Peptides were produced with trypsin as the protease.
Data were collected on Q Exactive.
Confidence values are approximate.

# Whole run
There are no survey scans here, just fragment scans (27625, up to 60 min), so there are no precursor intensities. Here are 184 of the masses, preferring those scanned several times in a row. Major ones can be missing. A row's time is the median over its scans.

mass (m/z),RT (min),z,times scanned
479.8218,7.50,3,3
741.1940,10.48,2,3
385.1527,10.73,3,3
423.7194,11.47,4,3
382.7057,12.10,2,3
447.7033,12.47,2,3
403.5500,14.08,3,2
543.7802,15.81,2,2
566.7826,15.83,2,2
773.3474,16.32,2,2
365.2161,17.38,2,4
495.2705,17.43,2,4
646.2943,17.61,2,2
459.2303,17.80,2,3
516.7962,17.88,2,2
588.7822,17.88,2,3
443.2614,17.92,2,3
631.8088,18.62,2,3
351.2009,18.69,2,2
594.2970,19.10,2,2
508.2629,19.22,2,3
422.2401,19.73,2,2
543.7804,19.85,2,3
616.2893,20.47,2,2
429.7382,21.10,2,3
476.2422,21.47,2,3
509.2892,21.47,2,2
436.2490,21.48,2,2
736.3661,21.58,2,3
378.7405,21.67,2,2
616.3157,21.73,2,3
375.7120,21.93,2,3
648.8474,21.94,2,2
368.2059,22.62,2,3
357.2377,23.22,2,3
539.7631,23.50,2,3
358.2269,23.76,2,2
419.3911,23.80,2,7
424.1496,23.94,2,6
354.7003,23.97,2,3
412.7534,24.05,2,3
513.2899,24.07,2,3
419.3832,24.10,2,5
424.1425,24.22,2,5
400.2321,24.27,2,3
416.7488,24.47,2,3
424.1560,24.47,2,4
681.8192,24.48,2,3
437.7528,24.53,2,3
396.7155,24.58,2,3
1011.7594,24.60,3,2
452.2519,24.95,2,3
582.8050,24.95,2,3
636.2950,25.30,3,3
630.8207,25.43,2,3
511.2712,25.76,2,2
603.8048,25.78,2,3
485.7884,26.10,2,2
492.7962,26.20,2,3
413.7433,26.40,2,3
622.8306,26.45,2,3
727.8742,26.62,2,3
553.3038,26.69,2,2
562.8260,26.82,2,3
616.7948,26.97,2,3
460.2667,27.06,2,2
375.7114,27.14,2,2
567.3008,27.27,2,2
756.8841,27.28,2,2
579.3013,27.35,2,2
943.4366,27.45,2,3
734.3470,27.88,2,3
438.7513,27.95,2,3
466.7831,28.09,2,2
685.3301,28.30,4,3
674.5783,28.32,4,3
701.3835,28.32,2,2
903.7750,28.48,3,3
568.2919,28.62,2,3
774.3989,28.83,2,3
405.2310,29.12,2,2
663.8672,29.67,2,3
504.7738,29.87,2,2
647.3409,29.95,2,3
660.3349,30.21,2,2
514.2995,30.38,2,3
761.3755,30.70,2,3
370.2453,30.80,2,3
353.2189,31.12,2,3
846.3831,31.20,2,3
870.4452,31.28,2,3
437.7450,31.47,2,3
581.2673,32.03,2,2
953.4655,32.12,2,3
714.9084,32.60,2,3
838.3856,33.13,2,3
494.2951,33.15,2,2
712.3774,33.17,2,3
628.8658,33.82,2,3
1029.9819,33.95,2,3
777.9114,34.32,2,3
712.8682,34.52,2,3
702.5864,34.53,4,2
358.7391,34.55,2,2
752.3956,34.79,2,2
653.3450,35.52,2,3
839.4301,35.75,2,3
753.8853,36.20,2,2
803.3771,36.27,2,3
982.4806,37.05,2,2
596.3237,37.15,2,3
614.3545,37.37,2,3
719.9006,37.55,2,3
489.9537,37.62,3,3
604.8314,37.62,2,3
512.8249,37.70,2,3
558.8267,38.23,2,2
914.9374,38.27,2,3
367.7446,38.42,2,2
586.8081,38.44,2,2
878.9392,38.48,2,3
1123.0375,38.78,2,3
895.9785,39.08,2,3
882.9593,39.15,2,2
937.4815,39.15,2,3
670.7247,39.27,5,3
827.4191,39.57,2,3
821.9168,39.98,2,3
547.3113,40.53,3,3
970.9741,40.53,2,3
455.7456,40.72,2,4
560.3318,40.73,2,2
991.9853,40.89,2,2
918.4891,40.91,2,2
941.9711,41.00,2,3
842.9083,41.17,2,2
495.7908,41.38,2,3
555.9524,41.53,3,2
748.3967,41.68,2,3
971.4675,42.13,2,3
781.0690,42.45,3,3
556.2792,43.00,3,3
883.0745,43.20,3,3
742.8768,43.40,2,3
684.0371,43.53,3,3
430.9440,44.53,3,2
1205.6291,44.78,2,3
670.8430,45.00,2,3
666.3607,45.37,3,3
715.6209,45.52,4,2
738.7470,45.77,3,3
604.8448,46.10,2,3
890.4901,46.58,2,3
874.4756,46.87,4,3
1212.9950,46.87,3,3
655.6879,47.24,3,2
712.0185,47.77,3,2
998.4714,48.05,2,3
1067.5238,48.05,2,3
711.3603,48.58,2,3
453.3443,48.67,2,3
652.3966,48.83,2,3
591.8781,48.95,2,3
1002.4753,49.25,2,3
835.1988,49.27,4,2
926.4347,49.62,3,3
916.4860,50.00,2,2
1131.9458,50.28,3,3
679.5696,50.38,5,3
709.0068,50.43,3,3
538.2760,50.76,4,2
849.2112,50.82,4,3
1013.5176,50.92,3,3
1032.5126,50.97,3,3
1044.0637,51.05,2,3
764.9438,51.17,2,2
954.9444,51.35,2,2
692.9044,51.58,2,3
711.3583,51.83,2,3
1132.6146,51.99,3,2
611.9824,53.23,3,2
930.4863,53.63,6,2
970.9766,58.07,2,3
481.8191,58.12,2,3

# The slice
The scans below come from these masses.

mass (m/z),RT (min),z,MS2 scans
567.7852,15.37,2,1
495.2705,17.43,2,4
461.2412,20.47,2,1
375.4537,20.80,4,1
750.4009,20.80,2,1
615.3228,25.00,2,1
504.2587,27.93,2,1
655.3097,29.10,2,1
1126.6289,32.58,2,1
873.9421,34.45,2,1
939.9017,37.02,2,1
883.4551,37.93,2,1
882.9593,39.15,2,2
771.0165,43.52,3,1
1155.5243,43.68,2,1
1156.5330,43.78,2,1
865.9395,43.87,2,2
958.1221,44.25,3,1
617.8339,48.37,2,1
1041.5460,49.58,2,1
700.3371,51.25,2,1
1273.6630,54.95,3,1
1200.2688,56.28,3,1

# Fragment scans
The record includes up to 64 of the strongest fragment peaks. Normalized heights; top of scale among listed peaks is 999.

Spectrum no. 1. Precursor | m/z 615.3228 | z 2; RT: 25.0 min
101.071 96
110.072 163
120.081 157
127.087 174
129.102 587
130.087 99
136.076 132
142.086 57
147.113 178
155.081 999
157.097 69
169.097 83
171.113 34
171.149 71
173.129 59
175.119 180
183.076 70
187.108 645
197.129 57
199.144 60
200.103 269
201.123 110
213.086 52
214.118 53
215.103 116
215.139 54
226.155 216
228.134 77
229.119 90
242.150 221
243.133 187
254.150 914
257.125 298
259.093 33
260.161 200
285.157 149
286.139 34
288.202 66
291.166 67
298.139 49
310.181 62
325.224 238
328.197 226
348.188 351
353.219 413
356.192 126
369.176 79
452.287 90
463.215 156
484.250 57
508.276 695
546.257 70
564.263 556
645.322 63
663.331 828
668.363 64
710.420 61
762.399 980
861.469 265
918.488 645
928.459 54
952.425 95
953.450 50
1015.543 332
Potential peptides:
1. DVPGVVVTDGGSK, probability 99%
Peak annotations:
internal PG-CO: 127.087
y1-H2O+: 129.102
y1-NH3+: 130.087
y1+: 147.113
internal PG: 155.081
internal GV: 157.097
internal VV-CO: 171.149
internal VT-CO: 173.129
a2+: 187.108
internal VP: 197.129
internal VV: 199.144
internal VT: 201.123
b2+: 215.103
internal VPG: 254.150
y3+: 291.166
y4+: 348.188
internal VPGV: 353.219
b4+: 369.176
internal PGVVV: 452.287
y5+: 463.215
y11++: 508.276
y6-H2O+: 546.257
y6+: 564.263
y7-H2O+: 645.322
y7+: 663.331
y8+: 762.399
y9+: 861.469
y10+: 918.488
y11+: 1015.543

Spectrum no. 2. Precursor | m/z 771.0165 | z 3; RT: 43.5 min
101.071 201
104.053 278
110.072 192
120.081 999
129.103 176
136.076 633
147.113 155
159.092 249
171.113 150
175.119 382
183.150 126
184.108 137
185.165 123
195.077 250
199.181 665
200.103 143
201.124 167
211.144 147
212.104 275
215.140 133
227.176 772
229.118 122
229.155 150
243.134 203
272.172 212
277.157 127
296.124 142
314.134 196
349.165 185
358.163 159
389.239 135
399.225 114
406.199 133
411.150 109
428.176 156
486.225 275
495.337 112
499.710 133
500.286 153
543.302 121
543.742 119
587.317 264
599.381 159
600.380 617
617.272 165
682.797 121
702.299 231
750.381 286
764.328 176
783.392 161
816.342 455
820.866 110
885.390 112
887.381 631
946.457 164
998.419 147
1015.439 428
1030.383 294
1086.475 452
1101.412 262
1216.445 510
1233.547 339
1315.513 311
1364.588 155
Potential peptides:
1. NPTDIELYMFAQANSEHC[Propionamide]R at M+1, probability 99%
Peak annotations:
Imm-Q: 101.071
Imm-M: 104.053
Imm-H: 110.072
Imm-F: 120.081
Imm-Y: 136.076
y1+: 175.119
a2+: 184.108
b2-NH3+: 195.077
internal AQ: 200.103
internal DI-CO: 201.124
b2+: 212.104
internal IE-CO: 215.140
internal DI: 229.118
internal IE: 243.134
internal LY: 277.157
b3-NH3+: 296.124
internal PTD: 314.134
y2+: 349.165
internal DIE: 358.163
internal ELY: 406.199
b4-NH3+: 411.150
b4+: 428.176
y3+: 486.225
y8-NH3++: 499.710
y9++: 543.742
y10++: 617.272
y11++: 682.797
y5+: 702.299
y12++: 764.328
b7+: 783.392
y6+: 816.342
y13++: 820.866
y14++: 885.390
y7+: 887.381
b8+: 946.457
y8-NH3+: 998.419
y8+: 1015.439
y9+: 1086.475
y10+: 1233.547
y11+: 1364.588

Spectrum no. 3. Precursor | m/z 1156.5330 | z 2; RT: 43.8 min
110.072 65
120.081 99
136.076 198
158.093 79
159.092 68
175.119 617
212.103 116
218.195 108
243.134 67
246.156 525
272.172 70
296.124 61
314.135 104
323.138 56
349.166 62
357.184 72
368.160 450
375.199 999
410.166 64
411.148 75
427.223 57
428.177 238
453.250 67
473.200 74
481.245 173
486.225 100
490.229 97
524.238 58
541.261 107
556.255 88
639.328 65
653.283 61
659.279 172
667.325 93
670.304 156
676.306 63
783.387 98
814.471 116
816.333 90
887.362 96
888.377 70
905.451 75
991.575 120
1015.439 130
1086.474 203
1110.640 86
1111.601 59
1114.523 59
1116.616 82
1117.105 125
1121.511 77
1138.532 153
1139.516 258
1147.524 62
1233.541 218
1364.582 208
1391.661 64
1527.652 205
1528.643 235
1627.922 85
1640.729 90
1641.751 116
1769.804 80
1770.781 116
Potential peptides:
1. NPTDIELYMFAQANSEHC[Propionamide]R at M+2, probability 90%
Peak annotations:
Imm-H: 110.072
Imm-F: 120.081
Imm-Y: 136.076
y1-NH3+: 158.093
y1+: 175.119
b2+: 212.103
b3-NH3+: 296.124
internal PTD: 314.135
y2+: 349.166
b4-H2O+: 410.166
b4-NH3+: 411.148
b4+: 428.177
y3+: 486.225
b5-NH3+: 524.238
b5+: 541.261
b6-NH3+: 653.283
b6+: 670.304
b7+: 783.387
y6+: 816.333
y8+: 1015.439
y9+: 1086.474
y10+: 1233.541
y11+: 1364.582
y12+: 1527.652
y12+ 13C: 1528.643
y13+: 1640.729

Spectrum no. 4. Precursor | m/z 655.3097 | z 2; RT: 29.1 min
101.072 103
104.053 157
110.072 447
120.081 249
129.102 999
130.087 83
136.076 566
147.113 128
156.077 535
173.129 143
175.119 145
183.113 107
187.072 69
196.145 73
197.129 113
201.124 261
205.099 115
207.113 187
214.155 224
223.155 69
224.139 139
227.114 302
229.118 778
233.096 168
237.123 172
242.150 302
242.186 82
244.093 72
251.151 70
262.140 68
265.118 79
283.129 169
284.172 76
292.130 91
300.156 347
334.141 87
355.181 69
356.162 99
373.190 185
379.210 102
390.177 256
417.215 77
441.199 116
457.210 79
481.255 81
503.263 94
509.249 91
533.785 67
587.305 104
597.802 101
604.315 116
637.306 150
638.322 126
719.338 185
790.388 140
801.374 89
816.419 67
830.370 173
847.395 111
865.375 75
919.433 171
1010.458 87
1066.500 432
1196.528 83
Potential peptides:
1. IDAYQDTLYAH, probability 99%
Peak annotations:
Imm-Q: 101.072
Imm-H: 110.072
Imm-Y: 136.076
y1+: 156.077
a2+: 201.124
y2+: 227.114
b2+: 229.118
b3+: 300.156
y3+: 390.177
y4+: 503.263
y5+: 604.315
y6+: 719.338
y7-NH3+: 830.370
y7+: 847.395
y8+: 1010.458
y10+: 1196.528

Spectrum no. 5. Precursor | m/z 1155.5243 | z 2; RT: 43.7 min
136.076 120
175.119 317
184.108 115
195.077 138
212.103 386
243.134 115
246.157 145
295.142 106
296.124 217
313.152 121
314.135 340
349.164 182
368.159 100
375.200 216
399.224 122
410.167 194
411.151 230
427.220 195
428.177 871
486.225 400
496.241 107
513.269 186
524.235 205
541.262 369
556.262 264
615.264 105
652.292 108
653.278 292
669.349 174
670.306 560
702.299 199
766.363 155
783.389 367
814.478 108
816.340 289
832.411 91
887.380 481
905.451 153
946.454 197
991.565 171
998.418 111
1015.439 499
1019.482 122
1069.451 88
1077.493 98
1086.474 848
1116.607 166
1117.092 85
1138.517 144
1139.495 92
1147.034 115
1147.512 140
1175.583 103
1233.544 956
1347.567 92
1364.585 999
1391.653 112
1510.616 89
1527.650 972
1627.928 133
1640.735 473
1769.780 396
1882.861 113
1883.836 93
Potential peptides:
1. NPTDIELYMFAQANSEHC[Propionamide]R, probability 99%
Peak annotations:
Imm-Y: 136.076
y1+: 175.119
a2+: 184.108
b2-NH3+: 195.077
b2+: 212.103
internal IE: 243.134
b3-H2O+: 295.142
b3-NH3+: 296.124
b3+: 313.152
internal PTD: 314.135
y2+: 349.164
b4-H2O+: 410.167
b4-NH3+: 411.151
internal PTDI: 427.220
b4+: 428.177
y3+: 486.225
a5+: 513.269
b5-NH3+: 524.235
b5+: 541.262
internal PTDIE: 556.262
y4+: 615.264
b6-H2O+: 652.292
b6-NH3+: 653.278
internal PTDIEL: 669.349
b6+: 670.306
y5+: 702.299
b7-NH3+: 766.363
b7+: 783.389
y6+: 816.340
y7+: 887.380
b8+: 946.454
y8-NH3+: 998.418
y8+: 1015.439
y9-NH3+: 1069.451
b9+: 1077.493
y9+: 1086.474
y10+: 1233.544
y11-NH3+: 1347.567
y11+: 1364.585
y12-NH3+: 1510.616
y12+: 1527.650
y13+: 1640.735
y14+: 1769.780
y15+: 1882.861

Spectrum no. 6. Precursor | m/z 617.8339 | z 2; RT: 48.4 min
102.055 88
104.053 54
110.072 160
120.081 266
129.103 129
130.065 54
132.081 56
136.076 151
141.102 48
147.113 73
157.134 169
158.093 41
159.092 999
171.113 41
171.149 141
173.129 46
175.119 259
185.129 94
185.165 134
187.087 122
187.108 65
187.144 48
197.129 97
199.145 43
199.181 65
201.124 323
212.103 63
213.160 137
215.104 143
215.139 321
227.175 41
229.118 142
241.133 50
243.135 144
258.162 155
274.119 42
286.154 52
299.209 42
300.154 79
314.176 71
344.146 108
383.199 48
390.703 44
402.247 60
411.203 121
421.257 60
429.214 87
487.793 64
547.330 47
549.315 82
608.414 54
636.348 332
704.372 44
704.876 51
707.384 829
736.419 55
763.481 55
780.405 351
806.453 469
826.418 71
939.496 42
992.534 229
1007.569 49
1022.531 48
Potential peptides:
1. ELWVASFAGVR, probability 99%
Peak annotations:
a1+: 102.055
Imm-F: 120.081
y1-NH3+: 158.093
Imm-W: 159.092
internal VA: 171.113
y1+: 175.119
a2+: 215.139
b2+: 243.135
internal WV-CO: 258.162
internal WV: 286.154
y4+: 402.247
b3-H2O+: 411.203
b3+: 429.214
y5+: 549.315
y6+: 636.348
y7+: 707.384
y8+: 806.453
y9+: 992.534

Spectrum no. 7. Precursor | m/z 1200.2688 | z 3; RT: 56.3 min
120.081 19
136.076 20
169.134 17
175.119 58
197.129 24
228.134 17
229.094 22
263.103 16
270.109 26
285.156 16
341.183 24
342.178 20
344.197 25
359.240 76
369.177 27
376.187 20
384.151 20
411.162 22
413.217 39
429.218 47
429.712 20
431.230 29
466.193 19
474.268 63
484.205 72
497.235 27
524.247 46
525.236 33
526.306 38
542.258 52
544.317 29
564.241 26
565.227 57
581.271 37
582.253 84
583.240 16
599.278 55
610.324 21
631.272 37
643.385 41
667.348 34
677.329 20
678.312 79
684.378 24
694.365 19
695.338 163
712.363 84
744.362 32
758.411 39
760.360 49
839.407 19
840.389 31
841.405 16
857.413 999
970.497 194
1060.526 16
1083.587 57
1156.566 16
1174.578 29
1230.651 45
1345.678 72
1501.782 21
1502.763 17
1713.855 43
Potential peptides:
1. EANNLGIPVFSIVDTNSNPDGVDFIIPGNDDAIR, probability 90%
Peak annotations:
Imm-F: 120.081
internal PV-CO: 169.134
y1+: 175.119
internal PV: 197.129
internal NL: 228.134
internal NN: 229.094
internal DF: 263.103
internal PDG: 270.109
internal NLG: 285.156
internal NNL: 342.178
internal PVF: 344.197
y3+: 359.240
internal PDGV: 369.177
internal DFI: 376.187
internal NPDG: 384.151
b4-H2O+: 411.162
internal ANNL: 413.217
internal PVFS: 431.230
y4+: 474.268
internal PDGVD: 484.205
b5-H2O+: 524.247
b5-NH3+: 525.236
b5+: 542.258
internal PVFSI: 544.317
b6-H2O+: 581.271
b6-NH3+: 582.253
b6+: 599.278
internal PDGVDF: 631.272
internal PVFSIV: 643.385
b7-NH3+: 695.338
b7+: 712.363
y7+: 760.360
y8-H2O+: 839.407
y8-NH3+: 840.389
y8+: 857.413
y9+: 970.497
y10+: 1083.587
y11+: 1230.651
y12+: 1345.678
y16+: 1713.855

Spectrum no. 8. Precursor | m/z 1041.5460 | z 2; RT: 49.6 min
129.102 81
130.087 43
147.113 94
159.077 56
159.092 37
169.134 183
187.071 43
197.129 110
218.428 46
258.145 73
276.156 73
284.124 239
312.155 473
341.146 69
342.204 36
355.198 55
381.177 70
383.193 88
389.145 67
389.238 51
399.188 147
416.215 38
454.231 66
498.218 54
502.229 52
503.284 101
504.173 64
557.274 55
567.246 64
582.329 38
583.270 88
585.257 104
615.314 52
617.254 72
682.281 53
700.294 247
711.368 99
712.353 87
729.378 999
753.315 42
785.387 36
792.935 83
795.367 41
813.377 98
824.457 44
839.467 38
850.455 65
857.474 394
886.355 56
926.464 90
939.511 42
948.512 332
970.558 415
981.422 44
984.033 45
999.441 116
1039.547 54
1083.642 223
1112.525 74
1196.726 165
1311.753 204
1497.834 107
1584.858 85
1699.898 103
Potential peptides:
1. DAPVDSWDLILKPENLEK, probability 99%
Peak annotations:
y1-H2O+: 129.102
y1-NH3+: 130.087
y1+: 147.113
a2+: 159.077
Imm-W: 159.092
internal PV-CO: 169.134
b2+: 187.071
internal PV: 197.129
y2-H2O+: 258.145
y2+: 276.156
b3+: 284.124
internal PVD: 312.155
internal PEN: 341.146
internal DLI: 342.204
a4+: 355.198
b4+: 383.193
internal DSW: 389.145
y3+: 389.238
internal PVDS: 399.188
internal PENL: 454.231
b5+: 498.218
internal SWDL: 502.229
y4+: 503.284
internal DSWD: 504.173
b6-H2O+: 567.246
internal PENLE: 583.270
b6+: 585.257
internal PVDSWD: 700.294
y6-H2O+: 711.368
y6-NH3+: 712.353
y6+: 729.378
b7-H2O+: 753.315
y13++: 792.935
y7-H2O+: 839.467
y14++: 850.455
y7+: 857.474
b8+: 886.355
y16-H2O++: 939.511
y16++: 948.512
y8+: 970.558
y17++: 984.033
b9+: 999.441
y9+: 1083.642
b10+: 1112.525
y10+: 1196.726
y11+: 1311.753
y12+: 1497.834
y13+: 1584.858
y14+: 1699.898

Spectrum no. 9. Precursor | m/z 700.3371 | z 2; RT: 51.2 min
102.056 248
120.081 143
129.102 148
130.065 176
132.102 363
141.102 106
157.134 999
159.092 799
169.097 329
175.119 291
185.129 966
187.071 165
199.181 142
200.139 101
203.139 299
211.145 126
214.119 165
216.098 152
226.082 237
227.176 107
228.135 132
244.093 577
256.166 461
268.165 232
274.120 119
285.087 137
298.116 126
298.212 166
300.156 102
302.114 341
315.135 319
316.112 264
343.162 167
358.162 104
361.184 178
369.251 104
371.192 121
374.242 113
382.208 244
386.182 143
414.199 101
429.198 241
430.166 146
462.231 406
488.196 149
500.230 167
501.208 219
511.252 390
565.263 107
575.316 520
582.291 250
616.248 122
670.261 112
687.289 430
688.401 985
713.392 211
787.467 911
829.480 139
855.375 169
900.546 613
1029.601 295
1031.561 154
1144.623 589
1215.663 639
Potential peptides:
1. WDWQAPAVNEAL, probability 99%
Peak annotations:
Imm-E: 102.056
y1+: 132.102
Imm-W: 159.092
y2-H2O+: 185.129
y2+: 203.139
a2+: 274.120
b2+: 302.114
y4-NH3+: 429.198
b3+: 488.196
b4+: 616.248
b5-NH3+: 670.261
b5+: 687.289
y7+: 713.392
b7+: 855.375

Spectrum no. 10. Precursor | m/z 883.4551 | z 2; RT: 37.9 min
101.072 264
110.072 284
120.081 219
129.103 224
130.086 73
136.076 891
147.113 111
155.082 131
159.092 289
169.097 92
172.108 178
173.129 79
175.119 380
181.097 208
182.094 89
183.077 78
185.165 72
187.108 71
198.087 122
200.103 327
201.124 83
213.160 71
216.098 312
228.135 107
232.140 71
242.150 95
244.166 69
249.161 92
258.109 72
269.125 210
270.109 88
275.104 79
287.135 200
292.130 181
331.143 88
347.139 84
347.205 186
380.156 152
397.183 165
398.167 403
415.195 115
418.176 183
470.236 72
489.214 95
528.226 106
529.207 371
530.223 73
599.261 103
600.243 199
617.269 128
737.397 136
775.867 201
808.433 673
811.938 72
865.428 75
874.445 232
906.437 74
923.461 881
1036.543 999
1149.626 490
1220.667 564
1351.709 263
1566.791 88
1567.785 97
Potential peptides:
1. QASQMAILN[Deamidated]ANYIATR, probability 99%
Peak annotations:
a1+: 101.072
Imm-Y: 136.076
a2+: 172.108
y1+: 175.119
b2-H2O+: 182.094
b2-NH3+: 183.077
internal SQ-H2O: 198.087
b2+: 200.103
internal SQ: 216.098
b3-H2O+: 269.125
b3-NH3+: 270.109
b3+: 287.135
internal QMA: 331.143
internal SQM: 347.139
y3+: 347.205
b4-H2O+: 397.183
b4-NH3+: 398.167
b4+: 415.195
internal ASQM: 418.176
b5-H2O+: 528.226
b5-NH3+: 529.207
b6-H2O+: 599.261
b6-NH3+: 600.243
b6+: 617.269
y6+: 737.397
y7+: 808.433
p-H2O++: 874.445
y8-NH3+: 906.437
y8+: 923.461
y9+: 1036.543
y10+: 1149.626
y11+: 1220.667
y12+: 1351.709
y14+: 1566.791
y14+ 13C: 1567.785

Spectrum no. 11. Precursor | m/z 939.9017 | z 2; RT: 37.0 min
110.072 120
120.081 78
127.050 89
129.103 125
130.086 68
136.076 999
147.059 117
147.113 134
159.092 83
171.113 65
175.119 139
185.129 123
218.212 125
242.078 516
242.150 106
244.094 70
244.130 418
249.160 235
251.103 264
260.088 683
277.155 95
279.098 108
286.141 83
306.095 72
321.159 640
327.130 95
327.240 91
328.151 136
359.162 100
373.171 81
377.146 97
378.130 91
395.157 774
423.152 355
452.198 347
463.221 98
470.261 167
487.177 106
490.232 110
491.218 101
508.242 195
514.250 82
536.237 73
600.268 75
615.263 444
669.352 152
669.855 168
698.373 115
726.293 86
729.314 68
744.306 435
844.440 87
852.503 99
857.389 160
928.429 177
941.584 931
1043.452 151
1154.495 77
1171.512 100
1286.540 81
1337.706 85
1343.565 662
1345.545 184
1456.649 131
Potential peptides:
1. GSDYIGDQDAIEYMC[Propionamide]K, probability 99%
Peak annotations:
b2-H2O+: 127.050
y1-H2O+: 129.103
y1-NH3+: 130.086
Imm-Y: 136.076
y1+: 147.113
internal IG: 171.113
internal AI: 185.129
b3-H2O+: 242.078
internal DQ: 244.094
internal YI-CO: 249.160
internal DY-CO: 251.103
b3+: 260.088
internal YI: 277.155
internal DY: 279.098
internal IGD: 286.141
internal MC[Propionamide]: 306.095
y2+: 321.159
a4+: 395.157
b4+: 423.152
y3+: 452.198
a5+: 508.242
b5+: 536.237
y4+: 615.263
y5-H2O+: 726.293
y5+: 744.306
y6+: 857.389
y7+: 928.429
y8+: 1043.452
y9-NH3+: 1154.495
y9+: 1171.512
y10+: 1286.540
y11+: 1343.565
y12+: 1456.649

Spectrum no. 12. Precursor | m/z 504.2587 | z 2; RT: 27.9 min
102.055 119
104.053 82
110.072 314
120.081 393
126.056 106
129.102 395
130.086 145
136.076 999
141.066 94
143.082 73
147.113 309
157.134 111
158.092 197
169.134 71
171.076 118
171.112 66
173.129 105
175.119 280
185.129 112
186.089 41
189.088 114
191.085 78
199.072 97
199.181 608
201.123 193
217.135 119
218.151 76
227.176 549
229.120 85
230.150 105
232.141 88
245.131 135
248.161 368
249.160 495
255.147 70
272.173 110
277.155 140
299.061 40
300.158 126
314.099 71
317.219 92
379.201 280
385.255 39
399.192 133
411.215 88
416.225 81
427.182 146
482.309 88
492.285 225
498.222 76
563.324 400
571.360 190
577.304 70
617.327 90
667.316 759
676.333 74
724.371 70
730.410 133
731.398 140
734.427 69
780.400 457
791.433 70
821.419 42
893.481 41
Potential peptides:
1. ESDLALMTK, probability 99%
Peak annotations:
a1+: 102.055
Imm-M: 104.053
y1-H2O+: 129.102
y1-NH3+: 130.086
y1+: 147.113
a2+: 189.088
b2-H2O+: 199.072
y2-H2O+: 230.150
y2+: 248.161
internal DLA: 300.158
b3-H2O+: 314.099
y3+: 379.201
b4-H2O+: 427.182
y4+: 492.285
b5-H2O+: 498.222
y5+: 563.324
y7+: 791.433

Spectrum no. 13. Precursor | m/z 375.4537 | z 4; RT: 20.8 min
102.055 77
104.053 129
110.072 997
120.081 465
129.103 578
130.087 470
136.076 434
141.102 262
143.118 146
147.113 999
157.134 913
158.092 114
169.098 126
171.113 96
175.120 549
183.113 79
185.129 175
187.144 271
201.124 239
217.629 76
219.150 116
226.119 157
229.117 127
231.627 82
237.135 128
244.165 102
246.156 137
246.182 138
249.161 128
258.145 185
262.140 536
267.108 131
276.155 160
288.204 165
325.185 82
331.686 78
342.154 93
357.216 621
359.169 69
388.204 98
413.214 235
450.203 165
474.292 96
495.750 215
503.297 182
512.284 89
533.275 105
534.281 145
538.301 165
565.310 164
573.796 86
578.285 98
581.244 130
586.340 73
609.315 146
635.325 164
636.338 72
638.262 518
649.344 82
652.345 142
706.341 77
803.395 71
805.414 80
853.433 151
Potential peptides:
1. ALPAGVHGFHVHEK, probability 99%
Peak annotations:
Imm-E: 102.055
Imm-H: 110.072
Imm-F: 120.081
y1-H2O+: 129.103
y1-NH3+: 130.087
y1+: 147.113
a2+: 157.134
b2+: 185.129
internal PAG: 226.119
y2-H2O+: 258.145
y2+: 276.155
internal HGF: 342.154
y3+: 413.214
y8++: 495.750
y4+: 512.284
y10++: 573.796
y11++: 609.315
y5+: 649.344
y7+: 853.433

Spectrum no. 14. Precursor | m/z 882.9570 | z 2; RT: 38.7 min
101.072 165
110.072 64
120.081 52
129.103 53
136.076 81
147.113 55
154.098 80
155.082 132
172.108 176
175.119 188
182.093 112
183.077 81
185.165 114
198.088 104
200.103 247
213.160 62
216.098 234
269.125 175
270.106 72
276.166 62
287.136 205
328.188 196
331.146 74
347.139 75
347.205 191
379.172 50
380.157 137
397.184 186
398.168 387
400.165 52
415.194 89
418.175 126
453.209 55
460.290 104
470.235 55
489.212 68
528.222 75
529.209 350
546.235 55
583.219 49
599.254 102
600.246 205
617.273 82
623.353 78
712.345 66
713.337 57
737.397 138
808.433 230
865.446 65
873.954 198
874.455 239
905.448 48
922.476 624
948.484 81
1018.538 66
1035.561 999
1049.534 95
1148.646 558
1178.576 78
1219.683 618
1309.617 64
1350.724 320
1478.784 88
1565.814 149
Against scan 10, this peptide measures about 1.00 Da lighter. Recurring here: scan 10's b2+, b3+, b4+, b6+, y1+, y3+, y6+ and y7+. Moved by the same mass: that scan's y8+ to 922.476, y9+ to 1035.561, y10+ to 1148.646, y11+ to 1219.683, y12+ to 1350.724.
Potential peptides:
1. QASQMAILNANYIATR, probability 99%
Peak annotations:
a1+: 101.072
Imm-Y: 136.076
a2+: 172.108
y1+: 175.119
b2-H2O+: 182.093
b2-NH3+: 183.077
internal SQ-H2O: 198.088
b2+: 200.103
internal SQ: 216.098
b3-H2O+: 269.125
b3-NH3+: 270.106
y2+: 276.166
b3+: 287.136
internal QMA: 331.146
internal SQM: 347.139
y3+: 347.205
b4-H2O+: 397.184
b4-NH3+: 398.168
b4+: 415.194
internal ASQM: 418.175
y4+: 460.290
b5-H2O+: 528.222
b5-NH3+: 529.209
b5+: 546.235
b6-NH3+: 600.246
b6+: 617.273
y5+: 623.353
b7-H2O+: 712.345
b7-NH3+: 713.337
y6+: 737.397
y7+: 808.433
p-H2O++: 873.954
p-H2O++ 13C: 874.455
y8-NH3+: 905.448
y8+: 922.476
y9-NH3+: 1018.538
y9+: 1035.561
y10+: 1148.646
y11+: 1219.683
y12+: 1350.724
y13+: 1478.784
y14+: 1565.814

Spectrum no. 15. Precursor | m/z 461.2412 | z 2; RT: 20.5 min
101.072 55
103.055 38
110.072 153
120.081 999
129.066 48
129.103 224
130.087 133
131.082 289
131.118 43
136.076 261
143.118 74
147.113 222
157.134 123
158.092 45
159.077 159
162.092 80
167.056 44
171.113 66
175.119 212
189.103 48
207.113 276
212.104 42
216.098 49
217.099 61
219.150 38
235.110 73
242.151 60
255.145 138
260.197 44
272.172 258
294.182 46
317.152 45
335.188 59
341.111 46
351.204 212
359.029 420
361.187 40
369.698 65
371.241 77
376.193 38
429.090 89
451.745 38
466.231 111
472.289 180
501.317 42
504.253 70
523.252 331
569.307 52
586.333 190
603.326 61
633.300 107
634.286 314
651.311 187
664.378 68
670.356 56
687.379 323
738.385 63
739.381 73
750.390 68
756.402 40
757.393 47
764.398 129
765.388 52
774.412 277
Potential peptides:
1. FSTNTVPR, probability 90%
Peak annotations:
Imm-F: 120.081
y1-NH3+: 158.092
y1+: 175.119
a2+: 207.113
internal TN: 216.098
b2-H2O+: 217.099
b2+: 235.110
y2-NH3+: 255.145
y2+: 272.172
y6-H2O++: 335.188
y3+: 371.241
y4+: 472.289
y5-NH3+: 569.307
y5+: 586.333
y6-NH3+: 670.356
y6+: 687.379
y7-H2O+: 756.402
y7-NH3+: 757.393
y7+: 774.412

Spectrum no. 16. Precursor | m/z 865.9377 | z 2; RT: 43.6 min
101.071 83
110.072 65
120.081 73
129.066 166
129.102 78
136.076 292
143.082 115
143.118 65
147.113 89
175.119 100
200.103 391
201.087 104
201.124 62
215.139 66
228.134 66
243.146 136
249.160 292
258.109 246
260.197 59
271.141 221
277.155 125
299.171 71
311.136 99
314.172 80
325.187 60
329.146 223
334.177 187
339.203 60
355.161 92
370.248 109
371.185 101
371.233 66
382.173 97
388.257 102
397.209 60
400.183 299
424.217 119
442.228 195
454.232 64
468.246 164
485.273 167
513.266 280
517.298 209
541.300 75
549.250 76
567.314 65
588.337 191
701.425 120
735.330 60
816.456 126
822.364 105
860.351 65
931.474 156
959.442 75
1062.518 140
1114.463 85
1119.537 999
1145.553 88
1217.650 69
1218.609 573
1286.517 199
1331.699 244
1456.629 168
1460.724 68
Potential peptides:
1. AAGAELVGMDDLAEQIK, probability 99%
Peak annotations:
Imm-Q: 101.071
internal AG: 129.066
y1-H2O+: 129.102
b2+: 143.082
y1+: 147.113
b3+: 200.103
internal AE: 201.087
a4+: 243.146
internal EQ: 258.109
y2+: 260.197
b4+: 271.141
internal AEQ-H2O: 311.136
internal AEL: 314.172
internal AEQ: 329.146
y3-H2O+: 370.248
y3-NH3+: 371.233
b5-H2O+: 382.173
y3+: 388.257
b5+: 400.183
internal LAEQ: 442.228
a6+: 485.273
b6+: 513.266
y4+: 517.298
y5+: 588.337
y6+: 701.425
y7+: 816.456
y8+: 931.474
y9+: 1062.518
y10+: 1119.537
y11+: 1218.609
y12+: 1331.699
y13+: 1460.724

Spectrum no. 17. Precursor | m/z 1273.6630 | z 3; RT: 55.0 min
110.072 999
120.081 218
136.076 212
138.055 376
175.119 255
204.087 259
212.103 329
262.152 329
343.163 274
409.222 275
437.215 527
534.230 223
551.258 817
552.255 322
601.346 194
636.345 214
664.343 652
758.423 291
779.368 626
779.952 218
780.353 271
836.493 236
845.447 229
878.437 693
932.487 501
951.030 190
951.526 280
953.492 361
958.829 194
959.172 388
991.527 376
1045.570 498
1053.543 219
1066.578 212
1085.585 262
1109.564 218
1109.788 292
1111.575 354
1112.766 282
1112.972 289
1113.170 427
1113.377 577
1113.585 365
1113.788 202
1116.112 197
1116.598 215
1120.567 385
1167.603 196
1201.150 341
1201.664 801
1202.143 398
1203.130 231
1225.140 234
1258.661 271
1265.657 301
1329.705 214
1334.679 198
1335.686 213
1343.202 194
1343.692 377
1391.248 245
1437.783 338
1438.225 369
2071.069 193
Potential peptides: none found

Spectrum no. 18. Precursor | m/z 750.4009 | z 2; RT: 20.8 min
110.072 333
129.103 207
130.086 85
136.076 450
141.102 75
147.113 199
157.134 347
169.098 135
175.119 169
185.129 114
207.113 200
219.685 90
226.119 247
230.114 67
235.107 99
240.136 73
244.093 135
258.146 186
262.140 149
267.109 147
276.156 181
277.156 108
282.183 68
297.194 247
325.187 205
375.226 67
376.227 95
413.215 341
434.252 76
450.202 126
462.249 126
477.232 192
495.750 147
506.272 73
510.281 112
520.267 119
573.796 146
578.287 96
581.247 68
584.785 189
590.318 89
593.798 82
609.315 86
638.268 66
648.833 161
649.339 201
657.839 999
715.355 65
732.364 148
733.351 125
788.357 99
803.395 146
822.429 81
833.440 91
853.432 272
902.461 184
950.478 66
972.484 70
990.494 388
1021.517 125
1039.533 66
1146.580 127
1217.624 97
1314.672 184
Potential peptides:
1. ALPAGVHGFHVHEK at M+1, probability 99%
Peak annotations:
Imm-H: 110.072
y1-H2O+: 129.103
y1-NH3+: 130.086
internal PA-CO: 141.102
y1+: 147.113
a2+: 157.134
internal PA: 169.098
b2+: 185.129
internal PAG: 226.119
y2-H2O+: 258.146
internal HE: 267.109
y2+: 276.156
b3+: 282.183
internal PAGV: 325.187
y3+: 413.215
internal PAGVH: 462.249
y8++: 495.750
y10++: 573.796
y11++: 609.315
y12-H2O++: 648.833
y5+: 649.339
y12++: 657.839
y7+: 853.432
y8-H2O+: 972.484
y8+: 990.494
y10+: 1146.580
y11+: 1217.624
y12+: 1314.672

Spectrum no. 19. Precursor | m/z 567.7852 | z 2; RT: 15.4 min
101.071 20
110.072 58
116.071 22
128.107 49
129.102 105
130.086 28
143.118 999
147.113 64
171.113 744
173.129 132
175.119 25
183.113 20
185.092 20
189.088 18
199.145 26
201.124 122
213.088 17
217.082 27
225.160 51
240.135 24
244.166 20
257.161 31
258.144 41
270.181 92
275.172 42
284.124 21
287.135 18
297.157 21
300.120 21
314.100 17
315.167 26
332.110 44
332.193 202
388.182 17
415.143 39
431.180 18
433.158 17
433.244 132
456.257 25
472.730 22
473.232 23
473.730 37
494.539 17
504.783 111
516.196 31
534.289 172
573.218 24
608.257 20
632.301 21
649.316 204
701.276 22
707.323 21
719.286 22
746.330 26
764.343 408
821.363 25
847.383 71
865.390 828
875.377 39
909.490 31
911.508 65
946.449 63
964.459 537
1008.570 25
Potential peptides:
1. AVVTDDTTGQK, probability 99%
Peak annotations:
Imm-Q: 101.071
y1-H2O+: 129.102
y1-NH3+: 130.086
a2+: 143.118
y1+: 147.113
b2+: 171.113
internal VT-CO: 173.129
internal VT-H2O: 183.113
internal TD-CO: 189.088
internal VV: 199.145
internal VT: 201.124
internal TD: 217.082
y2-H2O+: 257.161
y2-NH3+: 258.144
b3+: 270.181
y2+: 275.172
internal TGQ: 287.135
internal TDD-H2O: 314.100
y3-NH3+: 315.167
internal TDD: 332.110
y3+: 332.193
internal TTGQ: 388.182
internal VTDD: 431.180
internal TDDT: 433.158
y4+: 433.244
y9-H2O++: 473.730
y5+: 534.289
y6+: 649.316
y7-H2O+: 746.330
y7+: 764.343
y8-H2O+: 847.383
y8+: 865.390
y9-H2O+: 946.449
y9+: 964.459

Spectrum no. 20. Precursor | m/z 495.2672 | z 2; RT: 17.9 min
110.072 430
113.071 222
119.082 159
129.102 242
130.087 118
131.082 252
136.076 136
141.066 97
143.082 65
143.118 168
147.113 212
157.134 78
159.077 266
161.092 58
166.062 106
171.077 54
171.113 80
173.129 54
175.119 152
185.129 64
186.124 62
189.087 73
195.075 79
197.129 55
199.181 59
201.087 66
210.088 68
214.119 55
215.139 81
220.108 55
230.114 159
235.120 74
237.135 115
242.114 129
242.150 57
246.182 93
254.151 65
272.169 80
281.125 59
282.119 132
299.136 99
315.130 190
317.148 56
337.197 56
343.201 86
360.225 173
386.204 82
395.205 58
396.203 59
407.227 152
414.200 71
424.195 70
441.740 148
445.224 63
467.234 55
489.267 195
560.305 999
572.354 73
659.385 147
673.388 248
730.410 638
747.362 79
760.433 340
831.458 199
Potential peptides:
1. ASTGIAENVK, probability 99%
Peak annotations:
y1-H2O+: 129.102
y1-NH3+: 130.087
a2+: 131.082
b2-H2O+: 141.066
internal GI-CO: 143.118
y1+: 147.113
internal IA-CO: 157.134
b2+: 159.077
internal ST-CO: 161.092
internal ST-H2O: 171.077
internal GI: 171.113
internal IA: 185.129
internal NV-CO: 186.124
internal ST: 189.087
internal AE: 201.087
internal NV: 214.119
b3-H2O+: 242.114
internal GIA: 242.150
y2+: 246.182
b4-H2O+: 299.136
internal AEN: 315.130
b4+: 317.148
y6++: 337.197
y3-NH3+: 343.201
y3+: 360.225
y8-H2O++: 407.227
internal AENV: 414.200
y4+: 489.267
y5+: 560.305
y6+: 673.388
y7+: 730.410
y8+: 831.458

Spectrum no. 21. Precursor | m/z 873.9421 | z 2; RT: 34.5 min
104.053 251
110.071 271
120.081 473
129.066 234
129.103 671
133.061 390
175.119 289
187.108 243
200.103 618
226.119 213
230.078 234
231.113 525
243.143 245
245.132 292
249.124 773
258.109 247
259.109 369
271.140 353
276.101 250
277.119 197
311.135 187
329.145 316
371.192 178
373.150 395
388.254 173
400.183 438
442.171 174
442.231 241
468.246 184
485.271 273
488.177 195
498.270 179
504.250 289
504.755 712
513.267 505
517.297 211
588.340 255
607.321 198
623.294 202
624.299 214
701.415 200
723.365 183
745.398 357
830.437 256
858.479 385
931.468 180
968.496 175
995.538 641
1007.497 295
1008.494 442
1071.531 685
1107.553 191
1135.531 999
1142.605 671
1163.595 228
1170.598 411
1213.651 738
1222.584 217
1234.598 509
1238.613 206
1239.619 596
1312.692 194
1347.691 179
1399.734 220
Compared with scan 16, the neutral mass is about 16.01 Da heavier. The peaks in common include scan 16's b4+, b5+, b6+, y3+, y4+, y5+, y6+ and y8+. Moved by the same mass: scan 16's y10+ to 1135.531, y11+ to 1234.598, y12+ to 1347.691.
Potential peptides:
1. AAGAELVGM[Oxidation]DDLAEQIK, probability 90%
Peak annotations:
Imm-M: 104.053
y1-H2O+: 129.103
b3+: 200.103
a4+: 243.143
internal GAE: 258.109
b4+: 271.140
internal AEQ-H2O: 311.135
internal AEQ: 329.145
internal EQI: 371.192
y3+: 388.254
b5+: 400.183
internal LAEQ: 442.231
a6+: 485.271
b6+: 513.267
y4+: 517.297
y5+: 588.340
y6+: 701.415
y8+: 931.468
y10-CH4SO+: 1071.531
y10+: 1135.531
y11-CH4SO+: 1170.598
y11+: 1234.598
y12+: 1347.691

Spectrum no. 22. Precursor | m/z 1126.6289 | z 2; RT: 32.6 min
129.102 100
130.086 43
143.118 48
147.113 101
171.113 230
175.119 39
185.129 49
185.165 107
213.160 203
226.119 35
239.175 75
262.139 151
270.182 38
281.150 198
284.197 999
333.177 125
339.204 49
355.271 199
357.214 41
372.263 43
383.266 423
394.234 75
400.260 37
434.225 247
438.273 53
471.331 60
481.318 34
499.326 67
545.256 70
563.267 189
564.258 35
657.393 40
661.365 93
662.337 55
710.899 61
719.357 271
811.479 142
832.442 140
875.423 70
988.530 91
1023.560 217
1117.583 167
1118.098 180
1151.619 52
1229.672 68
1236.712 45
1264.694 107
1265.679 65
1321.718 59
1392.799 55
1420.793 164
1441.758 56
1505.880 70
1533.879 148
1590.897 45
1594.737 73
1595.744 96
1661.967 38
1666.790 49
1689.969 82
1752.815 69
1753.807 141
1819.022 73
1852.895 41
Potential peptides:
1. LAATVAQRPDQIGVIGVETADK, probability 90%
Peak annotations:
y1-H2O+: 129.102
y1-NH3+: 130.086
internal VA-CO: 143.118
y1+: 147.113
internal VA: 171.113
b2+: 185.129
internal VI-CO: 185.165
internal VI: 213.160
y2+: 262.139
internal IGV: 270.182
y3+: 333.177
b4-H2O+: 339.204
b4+: 357.214
internal IGVI: 383.266
y4+: 434.225
b5-H2O+: 438.273
y5-H2O+: 545.256
y5+: 563.267
b13++: 661.365
y6+: 662.337
b14++: 710.899
y7+: 719.357
b8+: 811.479
y8+: 832.442
y10+: 988.530
b10+: 1023.560
p-NH3++: 1118.098
b11+: 1151.619
y12+: 1229.672
a12+: 1236.712
b12+: 1264.694
b13+: 1321.718
a14+: 1392.799
b14+: 1420.793
y14+: 1441.758
a15+: 1505.880
b15+: 1533.879
b16+: 1590.897
a17+: 1661.967
b17+: 1689.969
b18+: 1819.022

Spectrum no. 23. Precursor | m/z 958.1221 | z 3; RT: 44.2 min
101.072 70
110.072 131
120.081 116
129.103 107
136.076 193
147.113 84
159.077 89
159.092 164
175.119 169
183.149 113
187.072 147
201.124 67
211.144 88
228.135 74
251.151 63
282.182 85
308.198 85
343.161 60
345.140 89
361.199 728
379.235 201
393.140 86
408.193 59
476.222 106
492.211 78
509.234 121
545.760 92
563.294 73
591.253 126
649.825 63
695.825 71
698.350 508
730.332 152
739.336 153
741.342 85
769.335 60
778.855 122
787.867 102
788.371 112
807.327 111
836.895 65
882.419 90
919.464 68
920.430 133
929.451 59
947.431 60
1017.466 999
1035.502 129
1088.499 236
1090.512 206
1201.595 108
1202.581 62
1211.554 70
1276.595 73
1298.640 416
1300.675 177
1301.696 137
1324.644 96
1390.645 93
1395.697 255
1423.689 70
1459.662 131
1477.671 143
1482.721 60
Potential peptides: not identified

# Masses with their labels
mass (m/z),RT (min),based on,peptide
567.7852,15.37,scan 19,AVVTDDTTGQK
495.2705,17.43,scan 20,ASTGIAENVK
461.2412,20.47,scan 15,FSTNTVPR
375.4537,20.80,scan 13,ALPAGVHGFHVHEK
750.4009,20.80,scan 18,ALPAGVHGFHVHEK at M+1
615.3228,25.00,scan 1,DVPGVVVTDGGSK
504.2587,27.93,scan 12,ESDLALMTK
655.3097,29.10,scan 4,IDAYQDTLYAH
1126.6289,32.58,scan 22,LAATVAQRPDQIGVIGVETADK
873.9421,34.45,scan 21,AAGAELVGM[Oxidation]DDLAEQIK
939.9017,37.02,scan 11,GSDYIGDQDAIEYMC[Propionamide]K
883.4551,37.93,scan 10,QASQMAILN[Deamidated]ANYIATR
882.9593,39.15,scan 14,QASQMAILNANYIATR
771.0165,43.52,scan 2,NPTDIELYMFAQANSEHC[Propionamide]R at M+1
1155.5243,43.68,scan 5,NPTDIELYMFAQANSEHC[Propionamide]R
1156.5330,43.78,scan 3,NPTDIELYMFAQANSEHC[Propionamide]R at M+2
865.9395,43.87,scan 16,AAGAELVGMDDLAEQIK
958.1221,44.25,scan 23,unassigned
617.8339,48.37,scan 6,ELWVASFAGVR
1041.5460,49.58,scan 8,DAPVDSWDLILKPENLEK
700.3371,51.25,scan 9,WDWQAPAVNEAL
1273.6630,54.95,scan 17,unassigned
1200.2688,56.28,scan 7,EANNLGIPVFSIVDTNSNPDGVDFIIPGNDDAIR